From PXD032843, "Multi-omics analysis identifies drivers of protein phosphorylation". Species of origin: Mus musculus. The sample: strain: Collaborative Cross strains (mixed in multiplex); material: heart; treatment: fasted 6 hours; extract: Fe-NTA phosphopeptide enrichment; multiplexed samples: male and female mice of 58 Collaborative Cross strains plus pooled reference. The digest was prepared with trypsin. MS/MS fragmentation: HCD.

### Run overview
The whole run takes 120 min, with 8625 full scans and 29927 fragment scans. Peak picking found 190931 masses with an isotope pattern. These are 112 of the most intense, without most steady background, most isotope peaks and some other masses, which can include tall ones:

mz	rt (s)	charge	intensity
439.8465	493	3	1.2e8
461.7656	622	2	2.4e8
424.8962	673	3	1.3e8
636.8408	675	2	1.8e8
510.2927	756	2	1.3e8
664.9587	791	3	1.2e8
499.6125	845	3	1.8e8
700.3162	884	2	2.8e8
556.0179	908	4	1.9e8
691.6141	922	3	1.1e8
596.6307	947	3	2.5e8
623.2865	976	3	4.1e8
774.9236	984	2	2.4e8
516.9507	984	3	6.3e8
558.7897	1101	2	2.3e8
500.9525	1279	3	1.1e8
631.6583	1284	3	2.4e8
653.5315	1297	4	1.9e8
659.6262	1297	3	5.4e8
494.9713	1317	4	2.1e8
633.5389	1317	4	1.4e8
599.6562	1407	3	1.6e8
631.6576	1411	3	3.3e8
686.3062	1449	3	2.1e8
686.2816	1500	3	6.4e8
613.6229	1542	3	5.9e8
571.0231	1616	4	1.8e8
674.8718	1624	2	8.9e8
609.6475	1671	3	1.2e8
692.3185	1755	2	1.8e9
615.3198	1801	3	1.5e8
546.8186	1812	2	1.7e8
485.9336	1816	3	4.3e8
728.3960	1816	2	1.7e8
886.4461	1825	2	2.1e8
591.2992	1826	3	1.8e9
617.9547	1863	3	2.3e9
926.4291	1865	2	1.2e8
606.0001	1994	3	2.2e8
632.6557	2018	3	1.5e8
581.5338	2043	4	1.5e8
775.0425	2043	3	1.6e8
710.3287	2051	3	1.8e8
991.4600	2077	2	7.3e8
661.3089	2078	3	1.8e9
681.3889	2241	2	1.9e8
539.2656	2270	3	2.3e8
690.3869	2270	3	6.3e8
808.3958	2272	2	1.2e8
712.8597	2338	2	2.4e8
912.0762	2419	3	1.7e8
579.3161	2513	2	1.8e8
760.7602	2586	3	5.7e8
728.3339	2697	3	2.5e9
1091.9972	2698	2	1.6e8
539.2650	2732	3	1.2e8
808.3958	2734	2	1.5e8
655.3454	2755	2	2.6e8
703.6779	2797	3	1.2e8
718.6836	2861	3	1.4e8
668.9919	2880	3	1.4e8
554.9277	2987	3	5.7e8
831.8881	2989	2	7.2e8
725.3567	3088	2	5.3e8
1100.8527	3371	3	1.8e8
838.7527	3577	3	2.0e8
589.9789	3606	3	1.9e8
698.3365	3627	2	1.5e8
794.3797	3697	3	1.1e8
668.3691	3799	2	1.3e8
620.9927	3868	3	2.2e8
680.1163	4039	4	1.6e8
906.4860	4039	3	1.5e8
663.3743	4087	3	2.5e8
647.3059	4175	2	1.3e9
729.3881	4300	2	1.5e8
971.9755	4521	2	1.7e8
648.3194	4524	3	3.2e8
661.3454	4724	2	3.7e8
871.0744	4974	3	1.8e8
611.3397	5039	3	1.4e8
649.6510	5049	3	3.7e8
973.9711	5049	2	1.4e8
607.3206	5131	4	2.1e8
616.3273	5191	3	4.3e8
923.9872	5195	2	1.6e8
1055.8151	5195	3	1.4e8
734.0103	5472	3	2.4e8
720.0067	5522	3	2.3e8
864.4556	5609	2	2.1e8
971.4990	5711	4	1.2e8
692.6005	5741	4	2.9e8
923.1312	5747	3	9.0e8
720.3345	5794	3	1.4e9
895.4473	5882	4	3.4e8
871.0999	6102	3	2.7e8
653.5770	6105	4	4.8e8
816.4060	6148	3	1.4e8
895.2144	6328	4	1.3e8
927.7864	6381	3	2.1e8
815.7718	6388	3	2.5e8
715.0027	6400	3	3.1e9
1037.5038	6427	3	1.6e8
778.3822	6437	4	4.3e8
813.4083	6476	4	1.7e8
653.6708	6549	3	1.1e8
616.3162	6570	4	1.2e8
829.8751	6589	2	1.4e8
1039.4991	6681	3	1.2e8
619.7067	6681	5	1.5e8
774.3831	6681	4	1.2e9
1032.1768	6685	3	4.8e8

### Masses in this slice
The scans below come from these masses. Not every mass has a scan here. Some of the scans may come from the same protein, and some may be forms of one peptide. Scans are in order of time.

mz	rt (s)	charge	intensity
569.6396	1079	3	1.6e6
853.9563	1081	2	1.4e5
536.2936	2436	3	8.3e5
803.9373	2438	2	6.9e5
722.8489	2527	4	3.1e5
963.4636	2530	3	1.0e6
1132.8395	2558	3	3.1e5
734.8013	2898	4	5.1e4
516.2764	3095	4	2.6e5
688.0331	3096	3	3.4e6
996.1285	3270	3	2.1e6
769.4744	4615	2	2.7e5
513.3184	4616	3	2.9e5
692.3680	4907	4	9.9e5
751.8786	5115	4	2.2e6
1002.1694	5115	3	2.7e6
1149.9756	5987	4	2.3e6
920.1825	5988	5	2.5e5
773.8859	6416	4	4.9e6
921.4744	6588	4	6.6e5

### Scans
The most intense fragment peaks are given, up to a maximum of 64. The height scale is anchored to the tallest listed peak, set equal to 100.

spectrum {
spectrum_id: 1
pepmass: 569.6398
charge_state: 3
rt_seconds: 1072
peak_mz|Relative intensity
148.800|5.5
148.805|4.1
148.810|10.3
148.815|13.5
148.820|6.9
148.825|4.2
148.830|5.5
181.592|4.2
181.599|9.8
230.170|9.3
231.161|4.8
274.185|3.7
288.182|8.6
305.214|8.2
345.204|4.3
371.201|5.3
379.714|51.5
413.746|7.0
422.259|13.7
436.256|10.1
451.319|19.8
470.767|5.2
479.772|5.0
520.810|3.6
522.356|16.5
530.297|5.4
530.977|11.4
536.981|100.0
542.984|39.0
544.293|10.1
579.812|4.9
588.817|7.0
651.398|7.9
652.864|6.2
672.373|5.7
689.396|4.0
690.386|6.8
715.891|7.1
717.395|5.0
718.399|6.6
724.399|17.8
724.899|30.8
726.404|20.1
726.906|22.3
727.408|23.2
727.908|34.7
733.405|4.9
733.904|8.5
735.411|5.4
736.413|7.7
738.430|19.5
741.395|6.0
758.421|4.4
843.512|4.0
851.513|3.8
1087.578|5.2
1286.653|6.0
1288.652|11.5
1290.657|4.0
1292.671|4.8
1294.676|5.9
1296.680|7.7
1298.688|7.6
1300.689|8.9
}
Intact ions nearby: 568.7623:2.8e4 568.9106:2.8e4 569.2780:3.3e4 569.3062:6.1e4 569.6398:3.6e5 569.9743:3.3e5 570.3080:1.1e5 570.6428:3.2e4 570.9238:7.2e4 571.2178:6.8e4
Ion assignments: 451.319 [y1] | 522.356 [y2] | 651.398 [y3] | 738.430 [y4] | 851.513 [y5] | 231.161 [b1^2] | 288.182 [b2^2] | 689.396 [b3] | 345.204 [b3^2] | 672.373 [b3-NH3] | 758.421 [b4-H3PO4] | 379.714 [b4-H3PO4^2] | 436.256 [b5-H3PO4^2] | 479.772 [b6-H3PO4^2] | 1087.578 [b7-H3PO4] | 544.293 [b7-H3PO4^2] | 579.812 [b8-H3PO4^2] | 536.981 [p-H3PO4^3] | 305.214 [whole tag]
What it could be:
1. (+304.21)-RNNS(+79.97)ISEAK(+304.21), 99%
Protein: 1-phosphatidylinositol 4,5-bisphosphate phosphodiesterase beta-3 (Plcb3, P51432)

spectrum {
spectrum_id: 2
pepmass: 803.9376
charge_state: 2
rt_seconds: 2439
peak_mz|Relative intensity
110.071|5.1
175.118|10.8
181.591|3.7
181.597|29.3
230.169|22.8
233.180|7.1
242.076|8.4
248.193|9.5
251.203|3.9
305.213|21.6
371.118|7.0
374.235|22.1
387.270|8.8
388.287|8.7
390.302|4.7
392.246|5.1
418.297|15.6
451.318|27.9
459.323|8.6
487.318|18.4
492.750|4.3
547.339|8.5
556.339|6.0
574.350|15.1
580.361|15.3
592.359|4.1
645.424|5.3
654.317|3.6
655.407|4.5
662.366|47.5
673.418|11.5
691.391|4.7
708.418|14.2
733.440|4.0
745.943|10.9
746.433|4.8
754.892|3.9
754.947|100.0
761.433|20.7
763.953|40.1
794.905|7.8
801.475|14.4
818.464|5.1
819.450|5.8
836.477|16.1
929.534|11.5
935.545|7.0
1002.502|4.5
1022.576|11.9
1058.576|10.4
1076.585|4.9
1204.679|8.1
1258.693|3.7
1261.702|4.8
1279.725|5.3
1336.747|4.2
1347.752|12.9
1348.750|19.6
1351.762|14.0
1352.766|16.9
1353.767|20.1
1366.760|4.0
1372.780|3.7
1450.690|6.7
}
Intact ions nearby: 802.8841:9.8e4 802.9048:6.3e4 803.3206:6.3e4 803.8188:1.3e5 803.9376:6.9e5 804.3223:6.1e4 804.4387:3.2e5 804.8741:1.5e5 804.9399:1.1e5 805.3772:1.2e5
Ion assignments: 451.318 [y1] | 580.361 [y2] | 708.418 [y3] | 836.477 [y4] | 935.545 [y5] | 1022.576 [y6] | 691.391 [y3-NH3] | 818.464 [y4-H2O] | 819.450 [y4-NH3] | 487.318 [b2-H3PO4] | 574.350 [b3-H3PO4] | 654.317 [b3-H2O] | 673.418 [b4-H3PO4] | 801.475 [b5-H3PO4] | 929.534 [b6-H3PO4] | 1058.576 [b7-H3PO4] | 754.947 [p-H3PO4^2] | 305.213 [whole tag]
What it could be:
1. (+304.21)-S(+79.97)ISVQQEK(+304.21), 95%
Protein: ATP synthase peripheral stalk subunit b, mitochondrial (Atp5pb, Q9CQQ7)

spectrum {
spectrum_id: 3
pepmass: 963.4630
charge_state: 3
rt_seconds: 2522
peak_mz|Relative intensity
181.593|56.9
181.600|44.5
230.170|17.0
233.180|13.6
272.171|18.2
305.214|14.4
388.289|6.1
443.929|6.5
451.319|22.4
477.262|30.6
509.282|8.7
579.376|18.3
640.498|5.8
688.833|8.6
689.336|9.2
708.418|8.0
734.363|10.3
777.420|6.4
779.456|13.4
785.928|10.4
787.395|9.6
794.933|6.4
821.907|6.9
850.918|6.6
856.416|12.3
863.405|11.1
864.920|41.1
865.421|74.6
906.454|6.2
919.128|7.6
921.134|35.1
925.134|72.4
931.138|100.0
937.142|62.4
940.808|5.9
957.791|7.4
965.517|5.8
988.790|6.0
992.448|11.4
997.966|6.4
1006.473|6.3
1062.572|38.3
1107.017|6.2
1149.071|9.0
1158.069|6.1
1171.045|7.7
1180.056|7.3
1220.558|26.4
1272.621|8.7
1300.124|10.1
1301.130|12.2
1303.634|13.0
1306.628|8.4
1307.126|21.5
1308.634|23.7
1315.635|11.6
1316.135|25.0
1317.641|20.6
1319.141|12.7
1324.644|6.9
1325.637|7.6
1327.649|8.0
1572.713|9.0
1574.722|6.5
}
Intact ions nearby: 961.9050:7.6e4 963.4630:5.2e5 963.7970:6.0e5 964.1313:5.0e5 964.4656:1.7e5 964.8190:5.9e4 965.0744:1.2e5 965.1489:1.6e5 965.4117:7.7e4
Ion assignments: 451.319 [y1] | 579.376 [y2] | 708.418 [y3] | 779.456 [y4] | 965.517 [y6] | 1062.572 [y7] | 477.262 [b2] | 734.363 [b4] | 863.405 [b5] | 992.448 [b6] | 1220.558 [b8] | 688.833 [b9^2] | 785.928 [y12-H3PO4^2] | 864.920 [b13-H3PO4^2] | 1006.473 [b16-H3PO4^2] | 957.791 [p-NH3^3] | 305.214 [whole tag] | 689.336 [b9^2 13C] | 865.421 [b13-H3PO4^2 13C]
What it could be:
1. (+304.21)-GDQEEELDRPVSS(+79.97)PGEAEQK(+304.21), 85%
2. (+304.21)-GDQEEELDRPVS(+79.97)SPGEAEQK(+304.21), 15%
The doubt is over which residue is modified.
Protein: Zinc finger ZZ-type and EF-hand domain-containing protein 1 (Zzef1, Q5SSH7)

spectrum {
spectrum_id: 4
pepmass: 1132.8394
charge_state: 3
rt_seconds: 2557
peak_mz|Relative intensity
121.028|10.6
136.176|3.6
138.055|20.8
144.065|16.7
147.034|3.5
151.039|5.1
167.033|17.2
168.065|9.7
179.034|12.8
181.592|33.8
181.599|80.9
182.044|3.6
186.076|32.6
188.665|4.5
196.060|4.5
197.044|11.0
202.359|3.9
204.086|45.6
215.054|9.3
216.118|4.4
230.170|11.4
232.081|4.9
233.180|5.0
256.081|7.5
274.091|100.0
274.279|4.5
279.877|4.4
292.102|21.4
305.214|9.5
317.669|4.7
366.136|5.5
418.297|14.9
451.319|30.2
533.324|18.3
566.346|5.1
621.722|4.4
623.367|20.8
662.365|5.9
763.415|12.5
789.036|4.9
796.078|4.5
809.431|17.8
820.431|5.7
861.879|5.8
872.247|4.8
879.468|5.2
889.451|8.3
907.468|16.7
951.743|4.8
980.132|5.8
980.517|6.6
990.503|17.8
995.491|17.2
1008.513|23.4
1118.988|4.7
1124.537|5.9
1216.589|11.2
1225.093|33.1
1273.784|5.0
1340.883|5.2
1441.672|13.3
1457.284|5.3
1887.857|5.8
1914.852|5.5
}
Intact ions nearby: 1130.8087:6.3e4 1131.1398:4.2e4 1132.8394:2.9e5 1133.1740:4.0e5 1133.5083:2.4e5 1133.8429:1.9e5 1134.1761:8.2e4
Ion assignments: 451.319 [y1] | 566.346 [y2] | 623.367 [y3] | 809.431 [y5] | 995.491 [y7] | 1124.537 [y8] | 1441.672 [y11] | 418.297 [b1] | 533.324 [b2] | 662.365 [b3] | 763.415 [b4] | 820.431 [b5] | 907.468 [b6] | 1008.513 [b7] | 889.451 [b6-H2O] | 990.503 [b7-H2O] | 879.468 [a6] | 980.517 [a7] | 138.055 [HexNAc fragment] | 144.065 [HexNAc fragment] | 168.065 [HexNAc-2H2O] | 186.076 [HexNAc-H2O] | 204.086 [HexNAc] | 274.091 [NeuAc-H2O] | 292.102 [NeuAc] | 366.136 [HexHexNAc] | 1225.093 [Y0^2] | 305.214 [whole tag]
What it could be:
1. (+304.21)-IDETGSTPGYEGEGEGDK(+304.21), carrying O-linked sugar of composition HexNAc1Hex1NeuAc2 (+947.323 Da) at an undetermined site, 90%
Protein: Neuropilin-1 (Nrp1, P97333)

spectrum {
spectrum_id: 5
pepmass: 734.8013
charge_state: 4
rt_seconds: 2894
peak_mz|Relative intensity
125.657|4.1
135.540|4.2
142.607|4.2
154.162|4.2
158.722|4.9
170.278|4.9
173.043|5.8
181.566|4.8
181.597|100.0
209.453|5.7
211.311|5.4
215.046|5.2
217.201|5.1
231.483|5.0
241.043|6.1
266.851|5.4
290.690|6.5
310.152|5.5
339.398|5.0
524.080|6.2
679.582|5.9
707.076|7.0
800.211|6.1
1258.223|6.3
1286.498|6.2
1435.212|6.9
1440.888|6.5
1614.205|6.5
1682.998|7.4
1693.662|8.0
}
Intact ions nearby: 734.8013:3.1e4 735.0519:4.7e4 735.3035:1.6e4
Ion assignments: no ion series assigned
What it could be: unassigned

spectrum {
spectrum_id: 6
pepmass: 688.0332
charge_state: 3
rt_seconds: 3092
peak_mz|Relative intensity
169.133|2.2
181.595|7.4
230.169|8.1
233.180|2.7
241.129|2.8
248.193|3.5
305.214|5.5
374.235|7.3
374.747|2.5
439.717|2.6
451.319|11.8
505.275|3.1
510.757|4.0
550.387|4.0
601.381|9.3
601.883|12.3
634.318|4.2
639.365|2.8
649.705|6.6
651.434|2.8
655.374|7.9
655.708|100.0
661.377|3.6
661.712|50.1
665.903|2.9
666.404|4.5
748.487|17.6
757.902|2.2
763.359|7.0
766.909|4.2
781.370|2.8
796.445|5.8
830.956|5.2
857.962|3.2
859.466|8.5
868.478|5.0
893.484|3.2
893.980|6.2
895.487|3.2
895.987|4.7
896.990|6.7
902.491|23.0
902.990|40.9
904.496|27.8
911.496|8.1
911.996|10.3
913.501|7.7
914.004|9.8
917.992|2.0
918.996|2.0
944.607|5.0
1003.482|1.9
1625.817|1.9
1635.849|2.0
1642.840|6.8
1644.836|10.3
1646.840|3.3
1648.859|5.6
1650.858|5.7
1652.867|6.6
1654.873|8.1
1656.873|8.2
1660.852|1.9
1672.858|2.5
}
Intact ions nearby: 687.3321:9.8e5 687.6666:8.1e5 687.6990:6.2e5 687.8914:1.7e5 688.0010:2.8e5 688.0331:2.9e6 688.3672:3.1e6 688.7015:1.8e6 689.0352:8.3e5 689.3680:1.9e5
Ion assignments: 451.319 [y1] | 550.387 [y2] | 651.434 [y3] | 748.487 [y4] | 374.747 [y4^2] | 944.607 [y6] | 601.381 [y8^2] | 665.903 [y9^2] | 505.275 [b2-H3PO4] | 634.318 [b3-H3PO4] | 763.359 [b4-H3PO4] | 510.757 [b6-H3PO4^2] | 655.374 [p-H3PO4^3] | 305.214 [whole tag] | 601.883 [y8^2 13C] | 666.404 [y9^2 13C]
What it could be:
1. (+304.21)-S(+79.97)MEETRPVPTVK(+304.21), 90%
Protein: Zinc finger ZZ-type and EF-hand domain-containing protein 1 (Zzef1, Q5SSH7)

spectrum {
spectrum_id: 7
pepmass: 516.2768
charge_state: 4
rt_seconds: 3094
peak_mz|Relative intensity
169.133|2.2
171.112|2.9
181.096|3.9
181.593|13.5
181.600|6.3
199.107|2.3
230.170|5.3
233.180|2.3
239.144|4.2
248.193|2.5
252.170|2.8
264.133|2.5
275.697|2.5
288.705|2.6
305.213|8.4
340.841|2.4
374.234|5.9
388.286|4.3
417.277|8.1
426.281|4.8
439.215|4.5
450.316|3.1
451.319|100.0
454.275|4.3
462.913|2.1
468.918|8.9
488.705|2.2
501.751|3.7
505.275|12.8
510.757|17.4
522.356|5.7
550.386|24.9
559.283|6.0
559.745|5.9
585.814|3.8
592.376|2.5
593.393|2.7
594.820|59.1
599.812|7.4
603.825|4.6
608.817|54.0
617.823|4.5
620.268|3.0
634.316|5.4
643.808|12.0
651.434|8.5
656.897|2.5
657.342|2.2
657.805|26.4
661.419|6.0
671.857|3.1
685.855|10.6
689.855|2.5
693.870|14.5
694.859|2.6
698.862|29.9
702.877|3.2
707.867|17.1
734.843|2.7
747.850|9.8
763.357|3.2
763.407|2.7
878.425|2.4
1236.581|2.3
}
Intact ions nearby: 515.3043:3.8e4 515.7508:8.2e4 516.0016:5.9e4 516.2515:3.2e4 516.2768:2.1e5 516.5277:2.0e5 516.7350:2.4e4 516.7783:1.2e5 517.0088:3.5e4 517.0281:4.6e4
Same neutral mass as scan 6, at another charge and at about the same time. Shared peaks include that scan's y1, y2 and y3.
Ion assignments: 451.319 [y1] | 550.386 [y2] | 275.697 [y2^2] | 651.434 [y3] | 559.745 [b6^2] | 657.805 [b8^2] | 592.376 [y8-H2O^2] | 656.897 [y9-H2O^2] | 505.275 [b2-H3PO4] | 634.316 [b3-H3PO4] | 763.357 [b4-H3PO4] | 510.757 [b6-H3PO4^2] | 559.283 [b7-H3PO4^2] | 608.817 [b8-H3PO4^2] | 657.342 [b9-H3PO4^2] | 707.867 [b10-H3PO4^2] | 747.850 [b10-H2O^2] | 171.112 [internal PT-CO] | 181.096 [internal PT-H2O] | 199.107 [internal PT] | 454.275 [internal TRPV] | 305.213 [whole tag]
What it could be:
1. (+304.21)-S(+79.97)MEETRPVPTVK(+304.21), 95%
2. (+304.21)-SMEET(+79.97)RPVPTVK(+304.21), 5%
The doubt is over which residue is modified.
Protein: Zinc finger ZZ-type and EF-hand domain-containing protein 1 (Zzef1, Q5SSH7)

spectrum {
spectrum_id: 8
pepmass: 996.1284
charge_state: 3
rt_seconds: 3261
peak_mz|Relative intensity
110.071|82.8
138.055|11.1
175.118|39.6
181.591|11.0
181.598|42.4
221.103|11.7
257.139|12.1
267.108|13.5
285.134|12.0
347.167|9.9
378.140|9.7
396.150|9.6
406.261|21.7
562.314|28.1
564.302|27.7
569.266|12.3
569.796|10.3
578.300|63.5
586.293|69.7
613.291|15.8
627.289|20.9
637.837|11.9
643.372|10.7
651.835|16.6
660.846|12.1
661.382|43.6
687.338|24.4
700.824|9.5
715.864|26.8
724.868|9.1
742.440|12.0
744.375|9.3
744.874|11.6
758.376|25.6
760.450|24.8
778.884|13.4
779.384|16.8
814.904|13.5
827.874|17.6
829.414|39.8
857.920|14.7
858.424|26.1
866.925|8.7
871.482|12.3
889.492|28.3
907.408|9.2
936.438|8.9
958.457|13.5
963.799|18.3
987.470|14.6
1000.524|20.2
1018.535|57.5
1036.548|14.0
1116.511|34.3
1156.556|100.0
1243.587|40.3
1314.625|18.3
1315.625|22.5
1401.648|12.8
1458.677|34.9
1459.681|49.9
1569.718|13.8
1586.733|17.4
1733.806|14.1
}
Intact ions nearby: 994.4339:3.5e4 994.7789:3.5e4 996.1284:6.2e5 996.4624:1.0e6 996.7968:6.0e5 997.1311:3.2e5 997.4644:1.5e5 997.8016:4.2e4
Ion assignments: 175.118 [y1] | 347.167 [y3] | 586.293 [y6] | 687.338 [y7] | 758.376 [y8] | 829.414 [y9] | 958.457 [y10] | 1156.556 [y12] | 1243.587 [y13] | 1314.625 [y14] | 1401.648 [y15] | 1458.677 [y16] | 1586.733 [y17] | 1733.806 [y18] | 406.261 [b1] | 858.424 [b5] | 987.470 [b6] | 1116.511 [b7] | 627.289 [b8^2] | 700.824 [b9^2] | 569.266 [y6-NH3] | 285.134 [y6-NH3^2] | 613.291 [y13-H2O^2] | 1569.718 [y17-NH3] | 562.314 [b3-H3PO4] | 661.382 [b4-H3PO4] | 760.450 [b5-H3PO4] | 889.492 [b6-H3PO4] | 1018.535 [b7-H3PO4] | 578.300 [b8-H3PO4^2] | 651.835 [b9-H3PO4^2] | 715.864 [b10-H3PO4^2] | 744.375 [b11-H3PO4^2] | 827.874 [b12-H2O^2] | 866.925 [b14-H3PO4^2] | 907.408 [b14-NH3^2] | 267.108 [internal EH] | 378.140 [internal EEH-H2O] | 396.150 [internal EEH] | 110.071 [immonium H] | 744.874 [b11-H3PO4^2 13C] | 1315.625 [y14 13C] | 1459.681 [y16 13C]
What it could be:
1. (+304.21)-TSS(+79.97)VVEEHFQGSASPTEAATPAAGDR, 65%
2. (+304.21)-TS(+79.97)SVVEEHFQGSASPTEAATPAAGDR, 30%
The doubt is over which residue is modified.
Protein: Zinc finger ZZ-type and EF-hand domain-containing protein 1 (Zzef1, Q5SSH7)

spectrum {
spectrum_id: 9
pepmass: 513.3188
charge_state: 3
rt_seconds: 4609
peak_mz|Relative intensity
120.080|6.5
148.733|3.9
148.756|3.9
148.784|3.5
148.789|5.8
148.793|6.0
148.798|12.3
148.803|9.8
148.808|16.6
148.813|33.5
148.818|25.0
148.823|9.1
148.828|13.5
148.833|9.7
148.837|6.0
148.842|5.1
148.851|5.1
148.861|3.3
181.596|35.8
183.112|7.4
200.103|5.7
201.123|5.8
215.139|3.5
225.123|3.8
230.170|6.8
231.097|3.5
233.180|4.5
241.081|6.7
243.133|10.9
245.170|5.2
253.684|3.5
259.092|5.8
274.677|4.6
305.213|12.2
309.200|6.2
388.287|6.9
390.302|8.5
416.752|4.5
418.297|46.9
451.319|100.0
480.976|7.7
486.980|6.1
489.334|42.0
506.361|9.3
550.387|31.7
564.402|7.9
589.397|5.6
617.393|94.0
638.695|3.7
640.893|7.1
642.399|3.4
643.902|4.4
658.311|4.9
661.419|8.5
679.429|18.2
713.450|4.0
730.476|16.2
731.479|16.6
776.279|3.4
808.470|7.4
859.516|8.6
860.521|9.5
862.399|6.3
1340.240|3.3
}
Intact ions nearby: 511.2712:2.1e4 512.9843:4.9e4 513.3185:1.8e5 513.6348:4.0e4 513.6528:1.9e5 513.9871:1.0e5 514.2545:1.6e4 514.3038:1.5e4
Ion assignments: 451.319 [y1] | 550.387 [y2] | 679.429 [y3] | 808.470 [y4] | 418.297 [b1] | 489.334 [b2] | 617.393 [b3] | 730.476 [b4] | 859.516 [b5] | 661.419 [y3-H2O] | 713.450 [b4-NH3] | 390.302 [a1] | 589.397 [a3] | 200.103 [internal AQ] | 215.139 [internal LE-CO] | 225.123 [internal LE-H2O] | 231.097 [internal EE-CO] | 241.081 [internal EE-H2O] | 243.133 [internal LE] | 259.092 [internal EE] | 305.213 [whole tag]
What it could be:
1. (+304.21)-IAQLEEVK(+304.21), 99%
Protein: ATP synthase peripheral stalk subunit b, mitochondrial (Atp5pb, Q9CQQ7)

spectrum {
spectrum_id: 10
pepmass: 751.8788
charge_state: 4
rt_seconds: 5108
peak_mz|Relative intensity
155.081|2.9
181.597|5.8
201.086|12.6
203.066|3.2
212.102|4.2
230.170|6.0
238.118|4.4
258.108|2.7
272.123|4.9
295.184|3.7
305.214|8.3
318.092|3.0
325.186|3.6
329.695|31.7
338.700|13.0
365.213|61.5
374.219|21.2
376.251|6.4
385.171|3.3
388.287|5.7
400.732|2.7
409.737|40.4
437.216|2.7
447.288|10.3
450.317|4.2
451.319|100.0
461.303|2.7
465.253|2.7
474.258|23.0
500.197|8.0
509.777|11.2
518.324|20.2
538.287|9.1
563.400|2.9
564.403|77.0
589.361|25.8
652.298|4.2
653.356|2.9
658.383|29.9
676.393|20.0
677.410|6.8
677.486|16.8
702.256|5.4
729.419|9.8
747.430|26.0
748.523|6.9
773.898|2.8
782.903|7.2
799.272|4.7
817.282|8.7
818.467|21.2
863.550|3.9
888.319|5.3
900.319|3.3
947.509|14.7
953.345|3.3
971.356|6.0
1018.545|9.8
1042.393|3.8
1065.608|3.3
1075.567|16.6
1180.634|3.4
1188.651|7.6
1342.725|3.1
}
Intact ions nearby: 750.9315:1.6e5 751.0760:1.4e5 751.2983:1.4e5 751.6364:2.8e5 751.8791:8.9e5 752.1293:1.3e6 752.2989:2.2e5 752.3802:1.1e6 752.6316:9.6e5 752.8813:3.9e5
Ion assignments: 451.319 [y1] | 564.403 [y2] | 677.486 [y3] | 748.523 [y4] | 863.550 [y5] | 1065.608 [y7] | 1180.634 [y8] | 782.903 [y12^2] | 376.251 [b1] | 447.288 [b2] | 518.324 [b3] | 589.361 [b4] | 676.393 [b5] | 747.430 [b6] | 818.467 [b7] | 947.509 [b8] | 1018.545 [b9] | 1075.567 [b10] | 1188.651 [b11] | 773.898 [y12-H2O^2] | 658.383 [b5-H2O] | 729.419 [b6-H2O] | 1342.725 [b13-H3PO4] | 155.081 [internal PG] | 201.086 [internal AE] | 203.066 [internal DS] | 258.108 [internal EAG] | 272.123 [internal AAE] | 318.092 [internal DSD] | 385.171 [internal PGTE] | 500.197 [internal PGTED] | 305.214 [whole tag]
What it could be:
1. (+304.21)-AAAASAAEAGIAT(+79.97)PGTEDSDDALLK(+304.21), 90%
2. (+304.21)-AAAASAAEAGIATPGT(+79.97)EDSDDALLK(+304.21), 5%
The doubt is over which residue is modified.
Protein: 26S proteasome non-ATPase regulatory subunit 4 (Psmd4, O35226)

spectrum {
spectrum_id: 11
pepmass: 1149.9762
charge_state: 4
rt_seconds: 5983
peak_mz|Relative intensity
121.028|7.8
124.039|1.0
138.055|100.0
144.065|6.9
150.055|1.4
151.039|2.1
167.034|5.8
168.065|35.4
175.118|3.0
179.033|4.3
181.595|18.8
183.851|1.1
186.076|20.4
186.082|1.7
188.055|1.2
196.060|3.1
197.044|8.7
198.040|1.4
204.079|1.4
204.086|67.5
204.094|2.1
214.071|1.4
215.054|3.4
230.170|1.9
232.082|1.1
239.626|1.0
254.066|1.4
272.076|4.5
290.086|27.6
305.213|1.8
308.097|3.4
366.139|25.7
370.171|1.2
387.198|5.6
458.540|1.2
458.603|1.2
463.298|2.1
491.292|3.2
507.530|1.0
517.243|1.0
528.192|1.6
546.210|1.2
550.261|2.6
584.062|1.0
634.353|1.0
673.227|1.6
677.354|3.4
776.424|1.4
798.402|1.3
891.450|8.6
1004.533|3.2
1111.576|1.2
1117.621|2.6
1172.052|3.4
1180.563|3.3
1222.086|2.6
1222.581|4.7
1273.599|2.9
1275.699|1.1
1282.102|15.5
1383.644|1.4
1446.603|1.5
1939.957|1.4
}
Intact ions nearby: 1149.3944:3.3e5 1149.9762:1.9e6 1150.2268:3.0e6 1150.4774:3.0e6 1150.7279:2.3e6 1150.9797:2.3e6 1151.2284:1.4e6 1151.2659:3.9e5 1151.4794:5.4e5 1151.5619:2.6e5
Ion assignments: 175.118 [y1] | 387.198 [y3] | 550.261 [y4] | 491.292 [b1] | 677.354 [b3] | 776.424 [b4] | 891.450 [b5] | 1004.533 [b6] | 1117.621 [b7] | 370.171 [y3-NH3] | 463.298 [a1] | 138.055 [HexNAc fragment] | 144.065 [HexNAc fragment] | 168.065 [HexNAc-2H2O] | 186.076 [HexNAc-H2O] | 204.086 [HexNAc] | 290.086 [NeuGc-H2O] | 308.097 [NeuGc] | 366.139 [HexHexNAc] | 528.192 [Hex2HexNAc] | 1180.563 [Y0^2] | 1282.102 [Y1^2] | 1383.644 [Y2^2] | 305.213 [whole tag]
What it could be:
1. (+304.21)-WGEVDLIGN(+2236.76)C(+57.02)SQFYPDR, 90%
Protein: Complement factor I (Cfi, Q61129)

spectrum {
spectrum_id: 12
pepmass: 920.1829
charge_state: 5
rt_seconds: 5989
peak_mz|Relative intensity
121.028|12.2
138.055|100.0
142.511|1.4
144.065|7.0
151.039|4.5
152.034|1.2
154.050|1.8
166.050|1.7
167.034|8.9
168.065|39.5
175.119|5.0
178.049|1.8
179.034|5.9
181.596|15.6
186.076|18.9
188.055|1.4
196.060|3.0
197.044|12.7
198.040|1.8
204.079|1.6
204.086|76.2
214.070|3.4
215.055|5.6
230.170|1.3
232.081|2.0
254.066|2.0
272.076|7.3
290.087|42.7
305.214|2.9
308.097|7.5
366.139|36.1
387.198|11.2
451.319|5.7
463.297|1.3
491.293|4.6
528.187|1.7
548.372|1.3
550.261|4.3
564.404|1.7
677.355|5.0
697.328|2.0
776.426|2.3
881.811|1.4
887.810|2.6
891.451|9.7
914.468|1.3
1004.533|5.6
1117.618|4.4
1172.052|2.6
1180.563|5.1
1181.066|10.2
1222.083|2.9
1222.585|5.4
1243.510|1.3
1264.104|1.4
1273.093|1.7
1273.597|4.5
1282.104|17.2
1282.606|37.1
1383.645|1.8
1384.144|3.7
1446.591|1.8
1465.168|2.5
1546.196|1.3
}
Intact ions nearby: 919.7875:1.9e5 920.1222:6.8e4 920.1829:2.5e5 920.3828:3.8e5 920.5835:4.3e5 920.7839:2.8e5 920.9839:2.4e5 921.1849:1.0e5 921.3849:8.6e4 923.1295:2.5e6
Ion assignments: 175.119 [y1] | 387.198 [y3] | 550.261 [y4] | 697.328 [y5] | 1243.510 [y10] | 491.293 [b1] | 677.355 [b3] | 776.426 [b4] | 891.451 [b5] | 1004.533 [b6] | 1117.618 [b7] | 463.297 [a1] | 138.055 [HexNAc fragment] | 144.065 [HexNAc fragment] | 168.065 [HexNAc-2H2O] | 186.076 [HexNAc-H2O] | 204.086 [HexNAc] | 290.087 [NeuGc-H2O] | 308.097 [NeuGc] | 366.139 [HexHexNAc] | 528.187 [Hex2HexNAc] | 1180.563 [Y0^2] | 1282.104 [Y1^2] | 1383.645 [Y2^2] | 305.214 [whole tag] | 1181.066 [Y0^2 13C] | 1282.606 [Y1^2 13C] | 1384.144 [Y2^2 13C]
What it could be:
1. (+304.21)-WGEVDLIGN(+2236.76)C(+57.02)SQFYPDR, 90%
Protein: Complement factor I (Cfi, Q61129)

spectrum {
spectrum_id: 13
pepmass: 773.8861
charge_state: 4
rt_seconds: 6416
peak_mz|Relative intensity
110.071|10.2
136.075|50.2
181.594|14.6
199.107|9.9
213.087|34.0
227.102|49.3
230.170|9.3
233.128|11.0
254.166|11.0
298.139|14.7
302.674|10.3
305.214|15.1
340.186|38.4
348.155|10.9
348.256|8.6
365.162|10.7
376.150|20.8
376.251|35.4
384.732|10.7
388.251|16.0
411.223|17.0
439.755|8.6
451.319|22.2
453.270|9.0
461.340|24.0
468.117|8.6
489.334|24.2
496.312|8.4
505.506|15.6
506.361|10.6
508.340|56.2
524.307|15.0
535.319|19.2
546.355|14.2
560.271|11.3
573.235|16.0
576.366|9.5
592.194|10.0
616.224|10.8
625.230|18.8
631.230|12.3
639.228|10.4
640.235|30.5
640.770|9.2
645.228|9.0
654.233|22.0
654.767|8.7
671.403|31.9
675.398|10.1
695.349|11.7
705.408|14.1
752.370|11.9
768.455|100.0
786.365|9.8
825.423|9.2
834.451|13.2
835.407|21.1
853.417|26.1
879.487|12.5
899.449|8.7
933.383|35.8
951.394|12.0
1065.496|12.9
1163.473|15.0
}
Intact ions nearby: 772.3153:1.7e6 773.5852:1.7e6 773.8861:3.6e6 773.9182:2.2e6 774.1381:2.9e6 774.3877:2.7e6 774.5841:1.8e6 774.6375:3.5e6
Ion assignments: 451.319 [y1] | 508.340 [y2] | 671.403 [y3] | 768.455 [y4] | 384.732 [y4^2] | 951.394 [b5] | 1163.473 [b7] | 879.487 [y5-NH3] | 535.319 [b2-H3PO4] | 695.349 [b3-H3PO4] | 752.370 [b4-H3PO4] | 853.417 [b5-H3PO4] | 933.383 [b5-H2O] | 1065.496 [b7-H3PO4] | 298.139 [internal APE] | 340.186 [internal PEI] | 376.150 [internal PDY] | 411.223 [internal IAPE] | 453.270 [internal PEII] | 524.307 [internal PEIIA] | 560.271 [internal PDYIA] | 136.075 [immonium Y] | 305.214 [whole tag]
What it could be:
1. (+304.21)-T(+79.97)FC(+57.02)GTPDYIAPEIIAYQPYGK(+304.21), 90%
Protein: Isoform Beta-II of Protein kinase C beta type (Prkcb, P68404-2) (or a close relative)

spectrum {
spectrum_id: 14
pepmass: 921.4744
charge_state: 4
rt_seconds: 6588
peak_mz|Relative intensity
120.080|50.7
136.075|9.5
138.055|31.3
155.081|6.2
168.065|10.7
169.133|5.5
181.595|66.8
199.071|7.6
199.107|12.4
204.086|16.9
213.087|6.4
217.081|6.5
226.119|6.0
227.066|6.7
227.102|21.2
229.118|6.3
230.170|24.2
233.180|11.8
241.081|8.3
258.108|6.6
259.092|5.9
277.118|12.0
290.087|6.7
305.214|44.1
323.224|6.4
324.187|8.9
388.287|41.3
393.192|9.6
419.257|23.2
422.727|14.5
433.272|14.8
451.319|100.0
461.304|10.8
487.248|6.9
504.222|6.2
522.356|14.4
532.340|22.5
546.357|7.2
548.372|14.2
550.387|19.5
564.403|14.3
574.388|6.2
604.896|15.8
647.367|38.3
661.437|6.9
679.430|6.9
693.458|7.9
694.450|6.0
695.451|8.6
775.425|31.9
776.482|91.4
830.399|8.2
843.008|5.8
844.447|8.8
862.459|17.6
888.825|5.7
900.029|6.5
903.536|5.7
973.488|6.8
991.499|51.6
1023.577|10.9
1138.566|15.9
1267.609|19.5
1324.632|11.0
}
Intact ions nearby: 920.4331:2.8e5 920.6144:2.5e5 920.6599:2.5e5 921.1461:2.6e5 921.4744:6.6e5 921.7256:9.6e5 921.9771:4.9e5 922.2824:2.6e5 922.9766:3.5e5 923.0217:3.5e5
Ion assignments: 451.319 [y1] | 550.387 [y2] | 679.430 [y3] | 776.482 [y4] | 604.896 [y5^2] | 661.437 [y6^2] | 843.008 [y9^2] | 900.029 [y10^2] | 419.257 [b1] | 532.340 [b2] | 647.367 [b3] | 775.425 [b4] | 862.459 [b5] | 991.499 [b6] | 1138.566 [b7] | 1267.609 [b8] | 1324.632 [b9] | 844.447 [b5-H2O] | 973.488 [b6-H2O] | 199.071 [internal SE-H2O] | 199.107 [internal PE-CO] | 217.081 [internal SE] | 227.102 [internal PE] | 229.118 [internal ID] | 277.118 [internal EF] | 693.458 [internal FLK(+304.21)] | 120.080 [immonium F] | 305.214 [whole tag]
What it could be:
1. (+304.21)-NIDQSEFEGFS(+79.97)FVNSEFLK(+304.21)PEVK(+304.21), 98%
Protein: Isoform Beta-II of Protein kinase C beta type (Prkcb, P68404-2)

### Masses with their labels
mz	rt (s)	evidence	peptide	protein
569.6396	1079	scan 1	(+304.21)-RNNS(+79.97)ISEAK(+304.21)	Plcb3
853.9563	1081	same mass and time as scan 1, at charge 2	(+304.21)-RNNS(+79.97)ISEAK(+304.21)	Plcb3
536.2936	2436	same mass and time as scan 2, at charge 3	(+304.21)-S(+79.97)ISVQQEK(+304.21)	Atp5pb
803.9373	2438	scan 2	(+304.21)-S(+79.97)ISVQQEK(+304.21)	Atp5pb
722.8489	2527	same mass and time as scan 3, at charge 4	(+304.21)-GDQEEELDRPVSS(+79.97)PGEAEQK(+304.21) (site uncertain)	Zzef1
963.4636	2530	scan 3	(+304.21)-GDQEEELDRPVSS(+79.97)PGEAEQK(+304.21) (site uncertain)	Zzef1
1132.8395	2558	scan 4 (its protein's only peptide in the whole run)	(+304.21)-IDETGSTPGYEGEGEGDK(+304.21) with O-linked sugar of composition HexNAc1Hex1NeuAc2 (+947.323 Da); the site is not settled	Nrp1 (rests on one peptide)
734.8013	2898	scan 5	not assigned	-
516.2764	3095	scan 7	(+304.21)-S(+79.97)MEETRPVPTVK(+304.21) (site uncertain)	Zzef1
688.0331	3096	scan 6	(+304.21)-S(+79.97)MEETRPVPTVK(+304.21)	Zzef1
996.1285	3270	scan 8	(+304.21)-TSS(+79.97)VVEEHFQGSASPTEAATPAAGDR (site uncertain)	Zzef1
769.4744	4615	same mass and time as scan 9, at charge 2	(+304.21)-IAQLEEVK(+304.21)	Atp5pb
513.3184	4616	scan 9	(+304.21)-IAQLEEVK(+304.21)	Atp5pb
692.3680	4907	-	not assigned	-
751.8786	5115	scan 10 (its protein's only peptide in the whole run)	(+304.21)-AAAASAAEAGIAT(+79.97)PGTEDSDDALLK(+304.21) (site uncertain)	Psmd4 (rests on one peptide)
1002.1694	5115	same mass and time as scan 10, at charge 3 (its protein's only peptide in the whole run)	(+304.21)-AAAASAAEAGIAT(+79.97)PGTEDSDDALLK(+304.21) (site uncertain)	Psmd4 (rests on one peptide)
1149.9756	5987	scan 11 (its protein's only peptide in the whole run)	(+304.21)-WGEVDLIGN(+2236.76)C(+57.02)SQFYPDR	Cfi (rests on one peptide)
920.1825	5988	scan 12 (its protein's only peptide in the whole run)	(+304.21)-WGEVDLIGN(+2236.76)C(+57.02)SQFYPDR	Cfi (rests on one peptide)
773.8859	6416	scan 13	(+304.21)-T(+79.97)FC(+57.02)GTPDYIAPEIIAYQPYGK(+304.21)	Prkcb (or a close relative)
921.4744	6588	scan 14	(+304.21)-NIDQSEFEGFS(+79.97)FVNSEFLK(+304.21)PEVK(+304.21)	Prkcb

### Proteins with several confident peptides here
- Scans 2 and 9: 2 peptides of ATP synthase peripheral stalk subunit b, mitochondrial (Atp5pb, Q9CQQ7). These scans cover residues 132-139 and 226-233 of its 256 residues.
- Scans 3, 6, 7 and 8: 3 peptides of Zinc finger ZZ-type and EF-hand domain-containing protein 1 (Zzef1, Q5SSH7). These scans cover residues 1462-1487, 1538-1549 and 2395-2414 of its 2924 residues.
- Scans 13 and 14: 2 peptides of Isoform Beta-II of Protein kinase C beta type (Prkcb, P68404-2). These scans cover residues 500-520 and 650-672 of its 673 residues. 1 of the peptides could also come from a close relative.